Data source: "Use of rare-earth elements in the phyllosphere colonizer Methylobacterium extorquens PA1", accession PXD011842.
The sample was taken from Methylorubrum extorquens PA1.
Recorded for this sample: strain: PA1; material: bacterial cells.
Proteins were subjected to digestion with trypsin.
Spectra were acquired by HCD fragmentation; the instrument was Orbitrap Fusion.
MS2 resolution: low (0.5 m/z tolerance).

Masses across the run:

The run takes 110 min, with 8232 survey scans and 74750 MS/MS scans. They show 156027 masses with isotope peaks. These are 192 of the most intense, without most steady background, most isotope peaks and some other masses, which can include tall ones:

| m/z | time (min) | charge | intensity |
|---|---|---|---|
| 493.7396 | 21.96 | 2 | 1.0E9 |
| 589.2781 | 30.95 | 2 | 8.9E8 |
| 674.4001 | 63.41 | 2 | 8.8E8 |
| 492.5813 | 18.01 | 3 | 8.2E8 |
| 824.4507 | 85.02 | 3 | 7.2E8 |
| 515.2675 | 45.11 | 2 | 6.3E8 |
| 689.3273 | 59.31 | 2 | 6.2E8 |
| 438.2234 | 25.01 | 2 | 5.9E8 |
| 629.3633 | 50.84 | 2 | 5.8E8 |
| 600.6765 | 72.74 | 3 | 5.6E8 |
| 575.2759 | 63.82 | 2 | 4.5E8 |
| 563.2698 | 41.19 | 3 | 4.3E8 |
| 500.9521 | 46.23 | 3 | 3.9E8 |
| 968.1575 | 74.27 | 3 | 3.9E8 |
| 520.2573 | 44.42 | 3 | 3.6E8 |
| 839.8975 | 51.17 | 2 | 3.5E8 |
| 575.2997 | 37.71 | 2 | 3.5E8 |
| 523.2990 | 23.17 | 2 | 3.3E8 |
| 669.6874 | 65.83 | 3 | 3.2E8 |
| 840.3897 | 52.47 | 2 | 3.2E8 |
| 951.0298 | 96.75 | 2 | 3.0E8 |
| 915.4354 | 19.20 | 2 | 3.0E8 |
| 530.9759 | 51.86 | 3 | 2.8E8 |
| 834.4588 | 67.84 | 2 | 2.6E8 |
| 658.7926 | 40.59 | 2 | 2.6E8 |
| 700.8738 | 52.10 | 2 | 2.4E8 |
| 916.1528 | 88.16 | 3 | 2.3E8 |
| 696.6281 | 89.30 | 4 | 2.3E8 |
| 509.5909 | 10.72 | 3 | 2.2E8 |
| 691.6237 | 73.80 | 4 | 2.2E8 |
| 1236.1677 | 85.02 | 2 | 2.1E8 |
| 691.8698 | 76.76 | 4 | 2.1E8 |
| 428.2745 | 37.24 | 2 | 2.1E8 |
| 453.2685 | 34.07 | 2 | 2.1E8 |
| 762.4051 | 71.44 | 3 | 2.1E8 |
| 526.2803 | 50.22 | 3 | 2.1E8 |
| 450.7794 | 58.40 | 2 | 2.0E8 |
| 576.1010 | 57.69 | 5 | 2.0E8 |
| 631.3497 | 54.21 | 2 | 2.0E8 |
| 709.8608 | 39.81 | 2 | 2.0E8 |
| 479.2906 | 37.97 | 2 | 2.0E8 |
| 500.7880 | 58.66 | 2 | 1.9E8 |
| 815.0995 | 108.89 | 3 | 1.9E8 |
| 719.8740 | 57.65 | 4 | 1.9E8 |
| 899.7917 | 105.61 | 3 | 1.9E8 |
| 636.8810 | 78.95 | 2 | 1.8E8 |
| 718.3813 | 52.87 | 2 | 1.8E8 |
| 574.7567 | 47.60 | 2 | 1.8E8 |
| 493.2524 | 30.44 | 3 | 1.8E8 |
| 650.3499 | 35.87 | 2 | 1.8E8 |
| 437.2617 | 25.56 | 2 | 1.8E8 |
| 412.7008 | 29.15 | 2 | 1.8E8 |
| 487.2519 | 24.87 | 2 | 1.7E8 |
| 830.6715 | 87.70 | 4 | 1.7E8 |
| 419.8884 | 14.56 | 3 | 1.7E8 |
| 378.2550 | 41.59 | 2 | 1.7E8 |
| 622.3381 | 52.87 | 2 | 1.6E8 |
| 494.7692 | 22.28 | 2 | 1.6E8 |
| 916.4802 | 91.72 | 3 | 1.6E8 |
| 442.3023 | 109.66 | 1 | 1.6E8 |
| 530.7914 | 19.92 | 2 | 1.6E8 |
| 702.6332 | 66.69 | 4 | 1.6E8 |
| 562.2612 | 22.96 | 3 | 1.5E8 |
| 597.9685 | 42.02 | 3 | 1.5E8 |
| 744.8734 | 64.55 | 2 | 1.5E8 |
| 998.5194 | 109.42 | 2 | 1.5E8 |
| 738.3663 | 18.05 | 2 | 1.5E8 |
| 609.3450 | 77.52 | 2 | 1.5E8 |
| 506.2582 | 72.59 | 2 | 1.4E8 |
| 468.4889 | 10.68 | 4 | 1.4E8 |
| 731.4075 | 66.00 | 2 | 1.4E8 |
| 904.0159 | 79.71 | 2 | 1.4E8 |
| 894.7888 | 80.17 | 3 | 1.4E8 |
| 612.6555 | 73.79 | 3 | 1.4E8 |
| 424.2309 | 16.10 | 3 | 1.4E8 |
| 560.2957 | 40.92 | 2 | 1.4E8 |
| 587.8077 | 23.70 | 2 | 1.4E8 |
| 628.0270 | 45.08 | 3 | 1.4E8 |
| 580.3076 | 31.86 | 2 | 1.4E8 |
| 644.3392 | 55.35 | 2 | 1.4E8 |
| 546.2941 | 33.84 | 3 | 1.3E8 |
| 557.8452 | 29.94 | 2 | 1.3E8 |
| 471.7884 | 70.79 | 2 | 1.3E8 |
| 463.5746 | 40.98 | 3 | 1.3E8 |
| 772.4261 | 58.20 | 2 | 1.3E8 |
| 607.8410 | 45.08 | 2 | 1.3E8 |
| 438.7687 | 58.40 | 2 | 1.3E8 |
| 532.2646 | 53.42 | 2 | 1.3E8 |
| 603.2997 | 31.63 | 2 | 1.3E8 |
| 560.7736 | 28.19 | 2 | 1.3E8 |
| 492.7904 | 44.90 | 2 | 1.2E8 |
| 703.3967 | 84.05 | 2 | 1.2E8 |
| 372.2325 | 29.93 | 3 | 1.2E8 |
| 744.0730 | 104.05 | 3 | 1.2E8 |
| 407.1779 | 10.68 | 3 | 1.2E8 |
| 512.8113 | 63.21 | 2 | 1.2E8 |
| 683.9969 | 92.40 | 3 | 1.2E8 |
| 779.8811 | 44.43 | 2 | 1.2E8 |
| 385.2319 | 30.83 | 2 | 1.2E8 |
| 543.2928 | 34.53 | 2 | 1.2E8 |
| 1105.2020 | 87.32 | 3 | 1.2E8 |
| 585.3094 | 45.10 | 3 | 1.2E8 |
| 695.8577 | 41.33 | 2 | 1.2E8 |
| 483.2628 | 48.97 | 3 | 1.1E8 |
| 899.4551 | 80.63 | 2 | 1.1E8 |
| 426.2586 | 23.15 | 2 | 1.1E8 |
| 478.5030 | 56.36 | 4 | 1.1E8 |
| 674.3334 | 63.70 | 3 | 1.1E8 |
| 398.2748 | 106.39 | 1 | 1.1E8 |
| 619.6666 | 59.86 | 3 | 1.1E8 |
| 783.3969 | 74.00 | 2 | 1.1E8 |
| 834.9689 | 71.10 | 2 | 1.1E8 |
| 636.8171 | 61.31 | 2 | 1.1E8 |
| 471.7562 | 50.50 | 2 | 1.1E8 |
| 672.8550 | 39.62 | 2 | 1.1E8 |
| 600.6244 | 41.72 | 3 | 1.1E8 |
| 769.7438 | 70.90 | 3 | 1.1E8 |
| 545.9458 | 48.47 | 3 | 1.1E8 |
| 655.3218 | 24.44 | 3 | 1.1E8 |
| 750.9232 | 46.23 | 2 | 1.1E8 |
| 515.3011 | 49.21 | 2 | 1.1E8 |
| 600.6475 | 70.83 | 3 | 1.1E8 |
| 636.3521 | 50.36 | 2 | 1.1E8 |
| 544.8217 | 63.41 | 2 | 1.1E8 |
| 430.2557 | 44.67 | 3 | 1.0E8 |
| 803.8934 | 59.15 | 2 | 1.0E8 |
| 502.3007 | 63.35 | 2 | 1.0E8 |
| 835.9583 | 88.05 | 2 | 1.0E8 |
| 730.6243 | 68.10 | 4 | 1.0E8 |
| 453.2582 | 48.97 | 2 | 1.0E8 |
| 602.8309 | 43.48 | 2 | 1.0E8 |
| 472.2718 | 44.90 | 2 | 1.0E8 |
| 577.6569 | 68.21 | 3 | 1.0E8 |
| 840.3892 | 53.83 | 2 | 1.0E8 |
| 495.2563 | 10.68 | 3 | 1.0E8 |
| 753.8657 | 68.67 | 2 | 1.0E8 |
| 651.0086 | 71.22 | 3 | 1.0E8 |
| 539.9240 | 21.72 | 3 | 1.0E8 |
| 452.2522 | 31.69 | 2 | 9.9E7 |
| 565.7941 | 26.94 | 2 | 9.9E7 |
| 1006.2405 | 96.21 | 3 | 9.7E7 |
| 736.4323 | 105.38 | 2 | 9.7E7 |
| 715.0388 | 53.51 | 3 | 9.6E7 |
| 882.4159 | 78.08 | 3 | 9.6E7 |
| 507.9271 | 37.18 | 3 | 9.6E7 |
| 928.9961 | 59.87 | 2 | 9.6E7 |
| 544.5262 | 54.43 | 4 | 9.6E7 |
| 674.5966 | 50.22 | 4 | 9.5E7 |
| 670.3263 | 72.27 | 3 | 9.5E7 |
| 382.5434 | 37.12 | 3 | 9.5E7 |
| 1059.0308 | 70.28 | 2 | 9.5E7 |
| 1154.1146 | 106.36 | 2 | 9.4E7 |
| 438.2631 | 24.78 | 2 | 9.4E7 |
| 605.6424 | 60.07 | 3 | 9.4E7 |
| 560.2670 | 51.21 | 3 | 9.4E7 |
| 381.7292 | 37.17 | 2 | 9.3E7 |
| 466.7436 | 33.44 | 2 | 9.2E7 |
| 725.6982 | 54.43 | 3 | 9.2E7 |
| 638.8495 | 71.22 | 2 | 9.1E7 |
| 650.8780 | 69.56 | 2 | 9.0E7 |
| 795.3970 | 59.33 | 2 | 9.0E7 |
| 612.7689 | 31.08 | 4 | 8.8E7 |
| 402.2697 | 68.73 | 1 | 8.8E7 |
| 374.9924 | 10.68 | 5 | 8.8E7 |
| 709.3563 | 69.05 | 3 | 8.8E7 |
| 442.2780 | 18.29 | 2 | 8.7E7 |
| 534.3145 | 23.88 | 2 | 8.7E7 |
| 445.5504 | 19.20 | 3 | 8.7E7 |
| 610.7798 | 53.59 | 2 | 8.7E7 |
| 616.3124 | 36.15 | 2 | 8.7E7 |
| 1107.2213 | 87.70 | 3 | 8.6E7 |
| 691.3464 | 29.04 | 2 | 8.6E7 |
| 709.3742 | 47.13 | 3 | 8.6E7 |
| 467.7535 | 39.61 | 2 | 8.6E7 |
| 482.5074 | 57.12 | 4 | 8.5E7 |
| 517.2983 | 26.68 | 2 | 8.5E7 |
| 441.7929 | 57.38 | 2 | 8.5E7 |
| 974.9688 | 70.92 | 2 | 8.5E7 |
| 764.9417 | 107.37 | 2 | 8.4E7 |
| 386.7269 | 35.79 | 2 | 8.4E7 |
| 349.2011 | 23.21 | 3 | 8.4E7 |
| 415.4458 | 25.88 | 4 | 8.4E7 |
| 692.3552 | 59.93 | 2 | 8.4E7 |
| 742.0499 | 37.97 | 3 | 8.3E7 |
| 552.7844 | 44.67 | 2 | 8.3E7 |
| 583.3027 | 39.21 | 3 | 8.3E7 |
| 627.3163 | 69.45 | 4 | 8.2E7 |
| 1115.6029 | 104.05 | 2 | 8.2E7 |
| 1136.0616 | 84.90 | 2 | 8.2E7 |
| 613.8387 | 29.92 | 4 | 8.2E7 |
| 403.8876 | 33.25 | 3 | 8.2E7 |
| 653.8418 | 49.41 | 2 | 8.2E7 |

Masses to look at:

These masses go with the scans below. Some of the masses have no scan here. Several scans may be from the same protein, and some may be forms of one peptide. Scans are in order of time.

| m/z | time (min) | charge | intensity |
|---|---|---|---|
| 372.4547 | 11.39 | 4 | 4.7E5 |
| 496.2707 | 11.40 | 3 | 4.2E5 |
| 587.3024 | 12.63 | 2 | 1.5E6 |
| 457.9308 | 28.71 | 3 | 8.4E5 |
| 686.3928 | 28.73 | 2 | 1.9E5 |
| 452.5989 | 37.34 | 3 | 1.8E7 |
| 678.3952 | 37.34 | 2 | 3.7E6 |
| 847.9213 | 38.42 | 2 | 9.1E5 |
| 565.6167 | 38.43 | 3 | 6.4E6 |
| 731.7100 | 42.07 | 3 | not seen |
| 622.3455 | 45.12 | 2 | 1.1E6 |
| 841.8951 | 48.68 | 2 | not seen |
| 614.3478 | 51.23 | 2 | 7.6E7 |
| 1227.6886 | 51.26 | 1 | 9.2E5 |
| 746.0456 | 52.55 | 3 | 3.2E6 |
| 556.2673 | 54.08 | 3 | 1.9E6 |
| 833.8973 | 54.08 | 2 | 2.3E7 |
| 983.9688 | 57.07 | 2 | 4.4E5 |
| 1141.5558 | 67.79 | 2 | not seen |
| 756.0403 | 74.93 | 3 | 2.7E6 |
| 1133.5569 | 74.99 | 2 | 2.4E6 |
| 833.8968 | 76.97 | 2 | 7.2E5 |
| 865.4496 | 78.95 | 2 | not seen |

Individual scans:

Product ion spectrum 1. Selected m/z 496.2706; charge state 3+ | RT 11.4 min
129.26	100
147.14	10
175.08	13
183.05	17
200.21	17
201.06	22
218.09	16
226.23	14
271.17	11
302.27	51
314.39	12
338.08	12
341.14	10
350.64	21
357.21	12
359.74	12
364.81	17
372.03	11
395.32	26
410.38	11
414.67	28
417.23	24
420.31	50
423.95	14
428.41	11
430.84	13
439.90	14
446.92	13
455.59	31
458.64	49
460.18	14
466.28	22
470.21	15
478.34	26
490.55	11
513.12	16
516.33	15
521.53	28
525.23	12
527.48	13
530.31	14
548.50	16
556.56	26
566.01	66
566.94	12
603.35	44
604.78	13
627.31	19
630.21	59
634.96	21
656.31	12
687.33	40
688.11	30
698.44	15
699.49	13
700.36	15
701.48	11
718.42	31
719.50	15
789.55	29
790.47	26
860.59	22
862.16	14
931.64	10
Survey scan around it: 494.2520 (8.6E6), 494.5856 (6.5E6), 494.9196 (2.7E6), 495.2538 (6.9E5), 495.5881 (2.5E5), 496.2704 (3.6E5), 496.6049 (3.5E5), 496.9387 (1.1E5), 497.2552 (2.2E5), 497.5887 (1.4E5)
Possible peptides: {"LDKAQAAADSVNKR": "99%"}
Ions assigned:
175.08  y1
201.06  a2
302.27  y5(2+)
314.39  b6(2+)
357.21  b3
395.32  y7(2+)
417.23  y3
420.31  y12(3+)
428.41  b4
430.84  y8(2+)
458.64  y13(3+)
466.28  y9(2+)
490.55  p-H2O(3+)
516.33  y4
530.31  y10(2+)
566.01  y11(2+)
603.35  y5
627.31  b6
630.21  y12(2+)
687.33  y13(2+)
698.44  b7
700.36  y6-H2O
718.42  y6
719.50  y6 M+1
789.55  y7
860.59  y8
931.64  y9

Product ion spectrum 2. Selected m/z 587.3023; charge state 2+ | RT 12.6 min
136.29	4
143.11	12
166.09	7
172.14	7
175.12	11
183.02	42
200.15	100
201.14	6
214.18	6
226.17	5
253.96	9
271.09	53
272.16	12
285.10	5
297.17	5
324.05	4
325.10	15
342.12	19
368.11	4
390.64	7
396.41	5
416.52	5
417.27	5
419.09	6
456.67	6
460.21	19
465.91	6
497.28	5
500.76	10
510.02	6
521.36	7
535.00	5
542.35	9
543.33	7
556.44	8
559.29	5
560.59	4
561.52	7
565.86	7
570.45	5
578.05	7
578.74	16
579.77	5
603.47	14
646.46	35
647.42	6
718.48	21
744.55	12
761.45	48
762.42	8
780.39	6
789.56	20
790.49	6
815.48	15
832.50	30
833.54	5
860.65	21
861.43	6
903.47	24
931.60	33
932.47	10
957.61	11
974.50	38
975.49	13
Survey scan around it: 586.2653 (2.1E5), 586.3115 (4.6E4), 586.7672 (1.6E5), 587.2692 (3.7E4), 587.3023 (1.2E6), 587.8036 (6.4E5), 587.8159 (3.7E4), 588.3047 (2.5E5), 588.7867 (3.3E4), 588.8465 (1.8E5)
Possible peptides: {"AQAAADSVNK[Carbamyl]R": "90%"}
Ions assigned:
172.14  a2
175.12  y1
183.02  b2-NH3
200.15  b2
253.96  b3-NH3
271.09  b3
325.10  b4-NH3
342.12  b4
460.21  y3
542.35  y4-NH3
559.29  y4
646.46  y5
647.42  y5 M+1
761.45  y6
762.42  y6 M+1
815.48  y7-NH3
832.50  y7
833.54  y7 M+1
903.47  y8
974.50  y9
975.49  y9 M+1

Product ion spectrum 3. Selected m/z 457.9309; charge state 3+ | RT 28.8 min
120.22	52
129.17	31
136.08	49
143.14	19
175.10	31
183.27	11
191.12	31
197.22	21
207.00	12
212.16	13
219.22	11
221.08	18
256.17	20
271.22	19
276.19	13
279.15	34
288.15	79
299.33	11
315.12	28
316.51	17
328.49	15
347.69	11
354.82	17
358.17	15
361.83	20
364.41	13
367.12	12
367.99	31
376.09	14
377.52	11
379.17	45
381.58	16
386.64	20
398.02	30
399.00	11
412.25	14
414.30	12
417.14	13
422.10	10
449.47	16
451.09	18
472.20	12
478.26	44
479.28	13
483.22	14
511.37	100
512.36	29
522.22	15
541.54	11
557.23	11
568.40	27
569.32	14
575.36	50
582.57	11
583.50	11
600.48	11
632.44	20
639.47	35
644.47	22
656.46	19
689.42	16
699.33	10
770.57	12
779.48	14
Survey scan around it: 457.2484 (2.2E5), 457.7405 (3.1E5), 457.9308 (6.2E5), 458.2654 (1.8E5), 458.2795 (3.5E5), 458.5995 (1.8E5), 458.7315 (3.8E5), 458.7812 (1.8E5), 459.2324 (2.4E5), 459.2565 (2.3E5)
Possible peptides: {"KAVVLAGTGPVGM[Oxidation]R": "99%"}
Ions assigned:
175.10  y1
256.17  b5(2+)
271.22  a3
288.15  y5(2+)
367.12  y7(2+)
379.17  y3
478.26  y4
479.28  y4 M+1
511.37  b5
512.36  b5 M+1
575.36  y5
632.44  y6
639.47  b7
779.48  b9-H2O

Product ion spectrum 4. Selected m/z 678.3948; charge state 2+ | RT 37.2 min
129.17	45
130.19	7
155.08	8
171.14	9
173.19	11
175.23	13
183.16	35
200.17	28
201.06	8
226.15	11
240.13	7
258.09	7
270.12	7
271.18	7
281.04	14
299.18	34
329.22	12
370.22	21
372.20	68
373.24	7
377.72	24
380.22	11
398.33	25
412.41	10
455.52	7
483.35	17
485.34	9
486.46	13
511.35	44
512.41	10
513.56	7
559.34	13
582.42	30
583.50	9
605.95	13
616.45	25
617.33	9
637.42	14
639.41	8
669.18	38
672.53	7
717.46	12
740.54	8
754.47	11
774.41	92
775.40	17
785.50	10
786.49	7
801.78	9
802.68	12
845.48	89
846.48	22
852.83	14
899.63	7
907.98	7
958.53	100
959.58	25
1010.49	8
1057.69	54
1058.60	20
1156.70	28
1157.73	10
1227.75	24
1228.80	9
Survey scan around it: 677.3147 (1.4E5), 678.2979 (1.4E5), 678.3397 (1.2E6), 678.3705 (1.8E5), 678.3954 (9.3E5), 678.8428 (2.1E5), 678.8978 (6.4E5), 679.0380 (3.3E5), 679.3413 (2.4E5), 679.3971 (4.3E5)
Against scan 3, this peptide measures about 16.00 Da lighter. Recurring here: that scan's b5, b7 and y1. Shifted by that mass: scan 3's y5 to 559.34, y6 to 616.45.
Possible peptides: {"KAVVLAGTGPVGMR": "99%"}
Ions assigned:
175.23  y1
183.16  b2-NH3
200.17  b2
299.18  b3
370.22  a4
380.22  b4-H2O
398.33  b4
483.35  a5
511.35  b5
512.41  b5 M+1
559.34  y5
582.42  b6
583.50  b6 M+1
616.45  y6
617.33  y6 M+1
639.41  b7
669.18  p-H2O(2+)
717.46  y7
740.54  b8
774.41  y8
775.40  y8 M+1
845.48  y9
846.48  y9 M+1
958.53  y10
959.58  y10 M+1
1057.69  y11
1058.60  y11 M+1
1156.70  y12
1157.73  y12 M+1
1227.75  y13
1228.80  y13 M+1

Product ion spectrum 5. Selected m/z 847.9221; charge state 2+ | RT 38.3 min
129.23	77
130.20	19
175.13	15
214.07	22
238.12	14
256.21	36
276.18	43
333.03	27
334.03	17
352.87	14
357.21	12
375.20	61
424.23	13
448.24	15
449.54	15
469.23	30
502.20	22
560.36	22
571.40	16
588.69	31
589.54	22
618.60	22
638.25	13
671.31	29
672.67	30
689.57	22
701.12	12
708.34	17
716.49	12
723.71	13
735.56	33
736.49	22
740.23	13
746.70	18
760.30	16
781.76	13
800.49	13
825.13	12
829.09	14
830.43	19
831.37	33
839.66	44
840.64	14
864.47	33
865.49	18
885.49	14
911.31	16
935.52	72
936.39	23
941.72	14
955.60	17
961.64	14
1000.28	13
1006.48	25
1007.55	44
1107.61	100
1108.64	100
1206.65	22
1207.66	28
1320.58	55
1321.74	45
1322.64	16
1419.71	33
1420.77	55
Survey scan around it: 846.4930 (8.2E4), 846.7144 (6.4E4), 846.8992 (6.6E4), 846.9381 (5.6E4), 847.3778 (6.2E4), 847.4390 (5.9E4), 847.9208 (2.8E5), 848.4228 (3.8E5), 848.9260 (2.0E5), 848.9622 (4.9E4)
Possible peptides: {"FKVNVTAAETADDASR": "99%"}
Ions assigned:
175.13  y1
276.18  b2
333.03  y3
357.21  b3-H2O
375.20  b3
448.24  y4
560.36  a5
571.40  b5-NH3
671.31  b6-H2O
689.57  b6
735.56  y7
760.30  b7
831.37  b8
864.47  y8
865.49  y8 M+1
935.52  y9
936.39  y9 M+1
1006.48  y10
1107.61  y11
1206.65  y12
1320.58  y13
1321.74  y13 M+1
1419.71  y14

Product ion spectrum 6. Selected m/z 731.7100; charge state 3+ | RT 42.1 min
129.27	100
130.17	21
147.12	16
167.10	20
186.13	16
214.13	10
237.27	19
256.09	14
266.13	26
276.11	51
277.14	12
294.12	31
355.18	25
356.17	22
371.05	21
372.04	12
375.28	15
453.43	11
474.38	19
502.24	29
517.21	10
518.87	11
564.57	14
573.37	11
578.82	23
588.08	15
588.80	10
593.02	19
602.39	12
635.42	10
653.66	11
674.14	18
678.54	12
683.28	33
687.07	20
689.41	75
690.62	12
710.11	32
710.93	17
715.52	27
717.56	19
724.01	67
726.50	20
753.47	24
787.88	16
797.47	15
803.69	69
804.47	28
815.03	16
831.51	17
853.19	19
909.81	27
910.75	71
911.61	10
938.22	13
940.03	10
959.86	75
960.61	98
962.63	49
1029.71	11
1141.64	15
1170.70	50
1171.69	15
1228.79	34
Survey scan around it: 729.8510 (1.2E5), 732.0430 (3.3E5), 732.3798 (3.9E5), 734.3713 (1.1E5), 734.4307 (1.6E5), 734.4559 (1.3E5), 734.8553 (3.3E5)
Against scan 5, the neutral mass is about 498.28 Da heavier. Recurring here: that scan's b2, b3 and b6.
Possible peptides: {"FKVNVTAAETADDASRAEAVK": "99%"}
Ions assigned:
147.12  y1
276.11  b2
375.28  b3
517.21  y5
683.28  b20(3+)
689.41  b6
717.56  y14(2+) or b14(2+)
803.69  y16(2+)
831.51  y8 or b8
853.19  y17(2+)
909.81  y18(2+)
959.86  y19(2+)
960.61  b9

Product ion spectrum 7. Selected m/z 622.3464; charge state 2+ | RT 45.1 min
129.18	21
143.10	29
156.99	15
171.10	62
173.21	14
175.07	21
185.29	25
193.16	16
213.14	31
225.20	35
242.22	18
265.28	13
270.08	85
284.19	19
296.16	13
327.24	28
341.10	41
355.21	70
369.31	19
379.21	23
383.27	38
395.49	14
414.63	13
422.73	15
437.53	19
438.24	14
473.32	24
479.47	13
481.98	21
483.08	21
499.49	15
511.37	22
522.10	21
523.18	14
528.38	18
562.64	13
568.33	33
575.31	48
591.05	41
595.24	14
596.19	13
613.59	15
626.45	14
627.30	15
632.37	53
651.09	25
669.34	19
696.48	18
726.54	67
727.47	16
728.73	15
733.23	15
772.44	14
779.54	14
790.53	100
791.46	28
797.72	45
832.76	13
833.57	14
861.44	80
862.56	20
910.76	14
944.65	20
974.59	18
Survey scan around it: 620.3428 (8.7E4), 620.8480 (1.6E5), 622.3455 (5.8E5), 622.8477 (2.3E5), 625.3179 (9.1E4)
Relative to scan 3, this peptide measures about 128.09 Da lighter. Recurring here: scan 3's y1, y3, y5 and y6. Shifted by that mass: scan 3's b5 to 383.27 (b4 here), b7 to 511.37 (b6 here).
Possible peptides: {"AVVLAGTGPVGM[Oxidation]R": "99%"}
Ions assigned:
143.10  a2
171.10  b2
175.07  y1
242.22  a3
270.08  b3
379.21  y3
383.27  b4
511.37  b6
575.31  y5
613.59  p-H2O(2+)
632.37  y6
669.34  b8
733.23  y7
772.44  y8-H2O
790.53  y8
791.46  y8 M+1
861.44  y9
862.56  y9 M+1
974.59  y10

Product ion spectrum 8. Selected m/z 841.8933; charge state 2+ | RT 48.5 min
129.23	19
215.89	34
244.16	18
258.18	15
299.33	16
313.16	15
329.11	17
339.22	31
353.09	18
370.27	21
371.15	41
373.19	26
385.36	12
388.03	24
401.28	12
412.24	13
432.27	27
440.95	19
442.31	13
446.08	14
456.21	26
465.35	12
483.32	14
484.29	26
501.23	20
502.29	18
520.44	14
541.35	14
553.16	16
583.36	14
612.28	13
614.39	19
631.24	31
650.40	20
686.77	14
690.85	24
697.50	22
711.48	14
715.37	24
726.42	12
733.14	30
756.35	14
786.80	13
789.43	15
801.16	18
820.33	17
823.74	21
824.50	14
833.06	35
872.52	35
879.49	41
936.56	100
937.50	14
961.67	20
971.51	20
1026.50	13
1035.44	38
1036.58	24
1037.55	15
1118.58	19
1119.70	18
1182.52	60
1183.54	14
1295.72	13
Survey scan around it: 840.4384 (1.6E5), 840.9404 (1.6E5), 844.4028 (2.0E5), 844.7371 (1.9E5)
Possible peptides: {"QSTAIFVGGGDM[Oxidation]AAGER": "99%"}
Ions assigned:
215.89  b2
370.27  b4-H2O
371.15  b4-NH3
388.03  b4
432.27  y4
483.32  b5-H2O
484.29  b5-NH3
501.23  b5
631.24  b6-NH3
650.40  y6
833.06  p-H2O(2+)
879.49  y9
936.56  y10
937.50  y10 M+1
1035.44  y11
1036.58  y11 M+1
1182.52  y12
1183.54  y12 M+1
1295.72  y13

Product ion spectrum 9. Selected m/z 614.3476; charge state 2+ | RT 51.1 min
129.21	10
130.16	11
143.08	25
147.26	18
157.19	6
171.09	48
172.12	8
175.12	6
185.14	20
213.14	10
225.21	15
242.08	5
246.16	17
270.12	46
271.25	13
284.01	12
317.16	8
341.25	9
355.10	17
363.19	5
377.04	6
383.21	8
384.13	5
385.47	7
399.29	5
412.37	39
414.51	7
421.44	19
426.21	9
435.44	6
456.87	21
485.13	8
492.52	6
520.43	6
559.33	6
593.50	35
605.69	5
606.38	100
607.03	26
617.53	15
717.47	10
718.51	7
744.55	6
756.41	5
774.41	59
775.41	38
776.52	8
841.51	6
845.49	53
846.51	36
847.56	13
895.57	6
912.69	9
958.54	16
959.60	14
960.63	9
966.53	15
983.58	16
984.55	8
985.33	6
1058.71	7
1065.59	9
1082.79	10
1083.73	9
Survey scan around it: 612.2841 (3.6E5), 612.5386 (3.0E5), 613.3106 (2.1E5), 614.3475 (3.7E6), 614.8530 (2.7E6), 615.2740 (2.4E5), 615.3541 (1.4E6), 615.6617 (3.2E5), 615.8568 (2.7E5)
Relative to scan 7, this peptide measures about 16.00 Da lighter. The peaks in common include scan 7's b2, b3, b4 and y1. Moved by the same mass: that scan's y3 to 363.19, y5 to 559.33, y7 to 717.47, y8 to 774.41, y9 to 845.49.
Possible peptides: {"AVVLAGTGPVGMR": "99%"}
Ions assigned:
143.08  a2
157.19  y1-H2O
171.09  b2
175.12  y1
242.08  a3
270.12  b3
363.19  y3
383.21  b4
520.43  y11-H2O(2+)
559.33  y5
717.47  y7
756.41  y8-H2O
774.41  y8
775.41  y8 M+1
845.49  y9
846.51  y9 M+1
958.54  y10

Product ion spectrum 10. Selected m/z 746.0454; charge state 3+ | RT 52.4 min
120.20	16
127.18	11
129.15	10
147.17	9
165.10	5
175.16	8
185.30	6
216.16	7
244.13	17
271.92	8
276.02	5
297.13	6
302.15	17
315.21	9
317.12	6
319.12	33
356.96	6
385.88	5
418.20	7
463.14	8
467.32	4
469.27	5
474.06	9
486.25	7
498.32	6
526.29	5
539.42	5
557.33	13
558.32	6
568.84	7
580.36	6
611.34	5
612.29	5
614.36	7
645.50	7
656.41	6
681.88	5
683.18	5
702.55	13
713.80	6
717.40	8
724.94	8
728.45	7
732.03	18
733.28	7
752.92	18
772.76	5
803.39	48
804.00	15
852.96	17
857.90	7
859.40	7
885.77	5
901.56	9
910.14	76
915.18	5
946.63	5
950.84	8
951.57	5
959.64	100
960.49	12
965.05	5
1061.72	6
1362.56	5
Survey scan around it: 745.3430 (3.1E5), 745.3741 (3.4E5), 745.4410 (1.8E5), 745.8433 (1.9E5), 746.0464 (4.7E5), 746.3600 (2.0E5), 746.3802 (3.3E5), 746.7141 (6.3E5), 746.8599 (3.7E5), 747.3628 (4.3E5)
Compared with scan 6, the neutral mass is about 43.01 Da heavier. Recurring here: scan 6's y1, y17(2+), y18(2+) and y19(2+). Shifted by that mass: that scan's b2 to 319.12, b3 to 418.20.
Possible peptides: {"[Carbamyl]-FKVNVTAAETADDASRAEAVK": "65%", "FK[Carbamyl]VNVTAAETADDASRAEAVK": "25%"}
Localization is not certain.
Ions assigned, taking the likeliest candidate:
120.20  imm F
129.15  y1-H2O
147.17  y1
302.15  b2-NH3
317.12  y3
319.12  b2
418.20  b3
474.06  y9(2+)
614.36  b5-NH3
656.41  y6-NH3
681.88  y13(2+)
717.40  y14(2+)
752.92  y15(2+)
803.39  b7 or y16(2+)
852.96  y17(2+)
910.14  y18(2+)
946.63  y9
959.64  y19(2+)
1362.56  y13

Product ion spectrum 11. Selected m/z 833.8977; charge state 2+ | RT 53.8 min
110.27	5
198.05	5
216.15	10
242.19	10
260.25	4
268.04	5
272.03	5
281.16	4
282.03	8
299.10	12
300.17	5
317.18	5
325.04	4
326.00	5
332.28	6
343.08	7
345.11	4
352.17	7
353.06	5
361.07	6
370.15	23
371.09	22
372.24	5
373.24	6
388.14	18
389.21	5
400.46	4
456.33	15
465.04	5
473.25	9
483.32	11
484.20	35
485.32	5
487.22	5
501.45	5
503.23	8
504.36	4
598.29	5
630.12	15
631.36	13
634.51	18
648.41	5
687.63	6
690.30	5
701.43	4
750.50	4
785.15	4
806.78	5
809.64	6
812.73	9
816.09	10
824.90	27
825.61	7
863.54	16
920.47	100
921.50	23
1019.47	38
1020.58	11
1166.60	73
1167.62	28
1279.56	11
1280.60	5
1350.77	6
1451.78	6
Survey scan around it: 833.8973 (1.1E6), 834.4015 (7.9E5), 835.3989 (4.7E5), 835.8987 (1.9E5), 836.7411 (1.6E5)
Compared with scan 8, the neutral mass is about 15.99 Da lighter. Shared peaks include scan 8's b2 and b4. Shifted by that mass: scan 8's y6 to 634.51, y9 to 863.54, y10 to 920.47, y11 to 1019.47, y12 to 1166.60.
Possible peptides: {"QSTAIFVGGGDMAAGER": "99%"}
Ions assigned:
198.05  b2-H2O
216.15  b2
299.10  b3-H2O
317.18  b3
343.08  y3-H2O
361.07  y3
370.15  b4-H2O
388.14  b4
389.21  b4 M+1
473.25  a5
483.32  b5-H2O
484.20  b5-NH3
503.23  y5
634.51  y6
648.41  b6
824.90  p-H2O(2+)
863.54  y9
920.47  y10
921.50  y10 M+1
1019.47  y11
1020.58  y11 M+1
1166.60  y12
1167.62  y12 M+1
1279.56  y13
1280.60  y13 M+1
1350.77  y14
1451.78  y15

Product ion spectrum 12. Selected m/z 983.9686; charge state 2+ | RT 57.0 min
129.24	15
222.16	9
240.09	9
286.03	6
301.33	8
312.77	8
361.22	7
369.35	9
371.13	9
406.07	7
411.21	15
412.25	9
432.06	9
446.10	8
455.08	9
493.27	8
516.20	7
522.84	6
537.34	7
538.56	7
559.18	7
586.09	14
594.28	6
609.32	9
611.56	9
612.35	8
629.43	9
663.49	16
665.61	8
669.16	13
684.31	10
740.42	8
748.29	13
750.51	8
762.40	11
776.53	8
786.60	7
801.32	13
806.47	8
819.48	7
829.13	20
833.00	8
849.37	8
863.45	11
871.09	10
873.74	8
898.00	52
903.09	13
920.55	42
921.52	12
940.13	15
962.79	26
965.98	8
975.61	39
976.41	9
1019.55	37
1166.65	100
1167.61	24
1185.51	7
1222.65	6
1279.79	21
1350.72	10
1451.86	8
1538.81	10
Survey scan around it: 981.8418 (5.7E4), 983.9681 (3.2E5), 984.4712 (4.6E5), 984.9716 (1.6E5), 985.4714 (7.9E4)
Compared with scan 11, the neutral mass is about 300.14 Da heavier. Shared peaks include that scan's y3, y9, y10, y11, y12, y13, y14 and y15. Moved by the same mass: that scan's b2 to 516.20 (b4 here).
Possible peptides: {"[Carbamyl]-EKQSTAIFVGGGDMAAGER": "55%", "EK[Carbamyl]QSTAIFVGGGDMAAGER": "15%"}
Localization is not certain.
Ions assigned, taking the likeliest candidate:
301.33  b2
361.22  y3
411.21  b3-H2O
516.20  b4
806.47  y8
863.45  y9
898.00  y18(2+)
920.55  y10
921.52  y10 M+1
1019.55  y11
1166.65  y12
1167.61  y12 M+1
1279.79  y13
1350.72  y14
1451.86  y15
1538.81  y16

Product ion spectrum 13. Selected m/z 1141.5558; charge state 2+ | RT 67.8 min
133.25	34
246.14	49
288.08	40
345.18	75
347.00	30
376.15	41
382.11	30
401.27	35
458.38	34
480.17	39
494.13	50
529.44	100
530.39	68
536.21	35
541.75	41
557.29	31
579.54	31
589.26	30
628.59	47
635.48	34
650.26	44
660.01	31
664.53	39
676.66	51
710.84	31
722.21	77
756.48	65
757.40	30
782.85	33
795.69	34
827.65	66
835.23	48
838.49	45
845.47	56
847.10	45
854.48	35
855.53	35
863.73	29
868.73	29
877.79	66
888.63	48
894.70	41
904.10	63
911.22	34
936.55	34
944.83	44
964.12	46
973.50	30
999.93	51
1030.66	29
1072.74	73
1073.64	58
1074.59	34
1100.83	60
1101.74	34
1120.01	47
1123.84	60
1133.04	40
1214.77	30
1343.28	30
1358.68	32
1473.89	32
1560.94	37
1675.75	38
Possible peptides: {"VSC[Carbamidomethyl]M[Oxidation]LDSN[Deamidated]GSNTTAAAGVALVVK": "98%"}
Ions assigned:
246.14  y2
345.18  y3
347.00  b3
458.38  y4
494.13  b4
529.44  y5
589.26  b5-H2O
628.59  y6
722.21  b6
756.48  y8
757.40  y8 M+1
827.65  y9
838.49  y18(2+)
999.93  y11
1100.83  y12
1101.74  y12 M+1
1214.77  y13
1358.68  y15
1473.89  y16
1560.94  y17
1675.75  y18

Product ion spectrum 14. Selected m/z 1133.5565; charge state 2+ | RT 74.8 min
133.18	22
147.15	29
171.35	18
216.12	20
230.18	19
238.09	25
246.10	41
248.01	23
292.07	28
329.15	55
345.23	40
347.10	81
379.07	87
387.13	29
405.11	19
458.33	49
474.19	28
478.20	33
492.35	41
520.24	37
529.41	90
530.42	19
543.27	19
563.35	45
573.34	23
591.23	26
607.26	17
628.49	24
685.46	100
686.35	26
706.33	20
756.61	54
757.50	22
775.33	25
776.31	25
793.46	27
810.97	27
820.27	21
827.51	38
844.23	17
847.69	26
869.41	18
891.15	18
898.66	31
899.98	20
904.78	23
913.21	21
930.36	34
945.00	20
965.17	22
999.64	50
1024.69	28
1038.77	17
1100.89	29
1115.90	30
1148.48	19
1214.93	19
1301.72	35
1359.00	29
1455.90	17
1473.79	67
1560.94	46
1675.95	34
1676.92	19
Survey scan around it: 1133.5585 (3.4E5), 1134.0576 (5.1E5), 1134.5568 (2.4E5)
Relative to scan 13, this peptide measures about 16.00 Da lighter. Recurring here: that scan's y5, y6, y8, y9, y11, y16, y17 and y18. Shifted by that mass: that scan's b4 to 478.20, b6 to 706.33.
Possible peptides: {"VSC[Carbamidomethyl]MLDSN[Deamidated]GSNTTAAAGVALVVK": "95%"}
Ions assigned:
147.15  y1
246.10  y2
329.15  b3-H2O
345.23  y3
347.10  b3
458.33  y4
478.20  b4
529.41  y5
530.42  y5 M+1
573.34  b5-H2O
591.23  b5
628.49  y6
685.46  y7
686.35  y7 M+1
706.33  b6
756.61  y8
757.50  y8 M+1
775.33  b7-H2O
793.46  b7
827.51  y9
898.66  y10
999.64  y11
1148.48  b11-H2O
1301.72  y14
1455.90  y16-H2O
1473.79  y16
1560.94  y17
1675.95  y18
1676.92  y18 M+1

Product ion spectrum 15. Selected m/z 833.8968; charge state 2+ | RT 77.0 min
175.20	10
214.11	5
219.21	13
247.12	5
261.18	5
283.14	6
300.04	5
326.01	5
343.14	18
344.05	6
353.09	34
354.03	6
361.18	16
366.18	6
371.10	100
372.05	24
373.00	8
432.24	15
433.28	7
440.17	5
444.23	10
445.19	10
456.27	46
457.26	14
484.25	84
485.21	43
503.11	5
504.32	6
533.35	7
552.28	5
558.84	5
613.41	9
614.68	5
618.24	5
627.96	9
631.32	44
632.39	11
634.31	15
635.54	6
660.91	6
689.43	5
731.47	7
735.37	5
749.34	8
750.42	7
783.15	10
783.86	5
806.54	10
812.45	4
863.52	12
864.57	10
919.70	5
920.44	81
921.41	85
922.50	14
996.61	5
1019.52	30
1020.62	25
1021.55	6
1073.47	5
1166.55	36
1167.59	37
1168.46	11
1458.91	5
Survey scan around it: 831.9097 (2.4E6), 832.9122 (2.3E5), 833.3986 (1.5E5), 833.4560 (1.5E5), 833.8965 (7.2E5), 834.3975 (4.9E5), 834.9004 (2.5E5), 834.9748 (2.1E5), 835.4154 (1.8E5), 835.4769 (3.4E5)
The same precursor as scan 11, but 23 min later. Recurring here: scan 11's y3, y6, y9, y10, y11 and y12.
Possible peptides: {"QSTAIFVGGGDMAAGER": "99%"}
Ions assigned:
175.20  y1
300.04  b3-NH3
343.14  y3-H2O
361.18  y3
371.10  b4-NH3
372.05  b4-NH3 M+1
432.24  y4
484.25  b5-NH3
631.32  b6-NH3
632.39  b6-NH3 M+1
634.31  y6
731.47  y7-H2O
749.34  y7
806.54  y8
863.52  y9
920.44  y10
1019.52  y11
1166.55  y12

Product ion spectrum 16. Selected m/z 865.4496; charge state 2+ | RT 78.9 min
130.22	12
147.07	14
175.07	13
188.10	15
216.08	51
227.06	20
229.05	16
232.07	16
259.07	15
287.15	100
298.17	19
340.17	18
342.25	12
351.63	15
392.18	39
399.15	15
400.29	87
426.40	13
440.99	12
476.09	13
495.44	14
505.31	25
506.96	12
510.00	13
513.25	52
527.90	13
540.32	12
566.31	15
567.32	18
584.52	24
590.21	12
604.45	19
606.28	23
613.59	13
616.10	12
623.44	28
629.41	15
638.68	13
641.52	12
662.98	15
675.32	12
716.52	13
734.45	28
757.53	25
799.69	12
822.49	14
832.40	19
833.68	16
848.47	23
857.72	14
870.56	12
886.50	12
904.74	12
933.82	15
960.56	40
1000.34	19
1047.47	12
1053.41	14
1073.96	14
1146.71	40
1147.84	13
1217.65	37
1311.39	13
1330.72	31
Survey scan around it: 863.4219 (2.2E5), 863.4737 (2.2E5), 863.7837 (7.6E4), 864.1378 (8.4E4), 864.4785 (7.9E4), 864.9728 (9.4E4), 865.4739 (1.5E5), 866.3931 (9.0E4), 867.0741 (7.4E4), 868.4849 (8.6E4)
Possible peptides: {"[Carbamidomethyl]-SAALLAGEGAEVVLC[Carbamidomethyl]GR": "70%"}
Ions assigned:
175.07  y1
188.10  a2
216.08  b2
232.07  y2
287.15  b3
392.18  y3
400.29  b4
505.31  y4
513.25  b5
566.31  b6-H2O
584.52  b6
604.45  y5
623.44  b7-H2O
641.52  b7
832.40  y7
870.56  a10
886.50  y8-NH3
960.56  y9
1146.71  y11
1147.84  y11 M+1
1217.65  y12
1330.72  y13

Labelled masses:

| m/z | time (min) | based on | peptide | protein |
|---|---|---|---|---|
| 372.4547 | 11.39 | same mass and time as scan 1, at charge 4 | LDKAQAAADSVNKR | mtdA |
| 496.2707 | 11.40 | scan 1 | LDKAQAAADSVNKR | mtdA |
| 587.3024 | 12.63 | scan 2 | AQAAADSVNK[Carbamyl]R | mtdA |
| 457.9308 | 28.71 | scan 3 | KAVVLAGTGPVGM[Oxidation]R | mtdA |
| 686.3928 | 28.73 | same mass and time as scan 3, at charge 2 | KAVVLAGTGPVGM[Oxidation]R | mtdA |
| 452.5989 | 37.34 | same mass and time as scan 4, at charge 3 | KAVVLAGTGPVGMR | mtdA |
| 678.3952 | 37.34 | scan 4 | KAVVLAGTGPVGMR | mtdA |
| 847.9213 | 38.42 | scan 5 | FKVNVTAAETADDASR | mtdA |
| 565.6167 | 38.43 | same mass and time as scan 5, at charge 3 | FKVNVTAAETADDASR | mtdA |
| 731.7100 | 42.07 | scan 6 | FKVNVTAAETADDASRAEAVK | mtdA |
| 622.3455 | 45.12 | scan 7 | AVVLAGTGPVGM[Oxidation]R | mtdA |
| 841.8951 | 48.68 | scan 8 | QSTAIFVGGGDM[Oxidation]AAGER | mtdA |
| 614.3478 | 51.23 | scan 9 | AVVLAGTGPVGMR | mtdA |
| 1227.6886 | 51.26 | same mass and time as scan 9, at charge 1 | AVVLAGTGPVGMR | mtdA |
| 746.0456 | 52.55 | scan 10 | [Carbamyl]-FKVNVTAAETADDASRAEAVK (site uncertain) | mtdA |
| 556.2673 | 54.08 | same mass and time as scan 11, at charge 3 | QSTAIFVGGGDMAAGER | mtdA |
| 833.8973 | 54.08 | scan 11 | QSTAIFVGGGDMAAGER | mtdA |
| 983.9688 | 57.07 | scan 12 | [Carbamyl]-EKQSTAIFVGGGDMAAGER (uncertain) | mtdA, if the peptide is right |
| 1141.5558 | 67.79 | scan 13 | VSC[Carbamidomethyl]M[Oxidation]LDSN[Deamidated]GSNTTAAAGVALVVK | mtdA |
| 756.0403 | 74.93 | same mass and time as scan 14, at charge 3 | VSC[Carbamidomethyl]MLDSN[Deamidated]GSNTTAAAGVALVVK | mtdA |
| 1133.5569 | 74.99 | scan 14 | VSC[Carbamidomethyl]MLDSN[Deamidated]GSNTTAAAGVALVVK | mtdA |
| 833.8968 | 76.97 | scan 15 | QSTAIFVGGGDMAAGER | mtdA |
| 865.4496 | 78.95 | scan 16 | [Carbamidomethyl]-SAALLAGEGAEVVLC[Carbamidomethyl]GR (uncertain) | mtdA, if the peptide is right |

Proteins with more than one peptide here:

- Scans 1, 2, 3, 4, 5, 6, 7, 8, 9, 10, 11, 13, 14 and 15: 8 peptides of Methylenetetrahydrofolate dehydrogenase (mtdA, A0A1P8QVR4, Methylorubrum extorquens). These scans cover residues 59-75, 90-112, 122-135 and 154-188 of its 288 residues. Scans 12 and 16 may belong here too.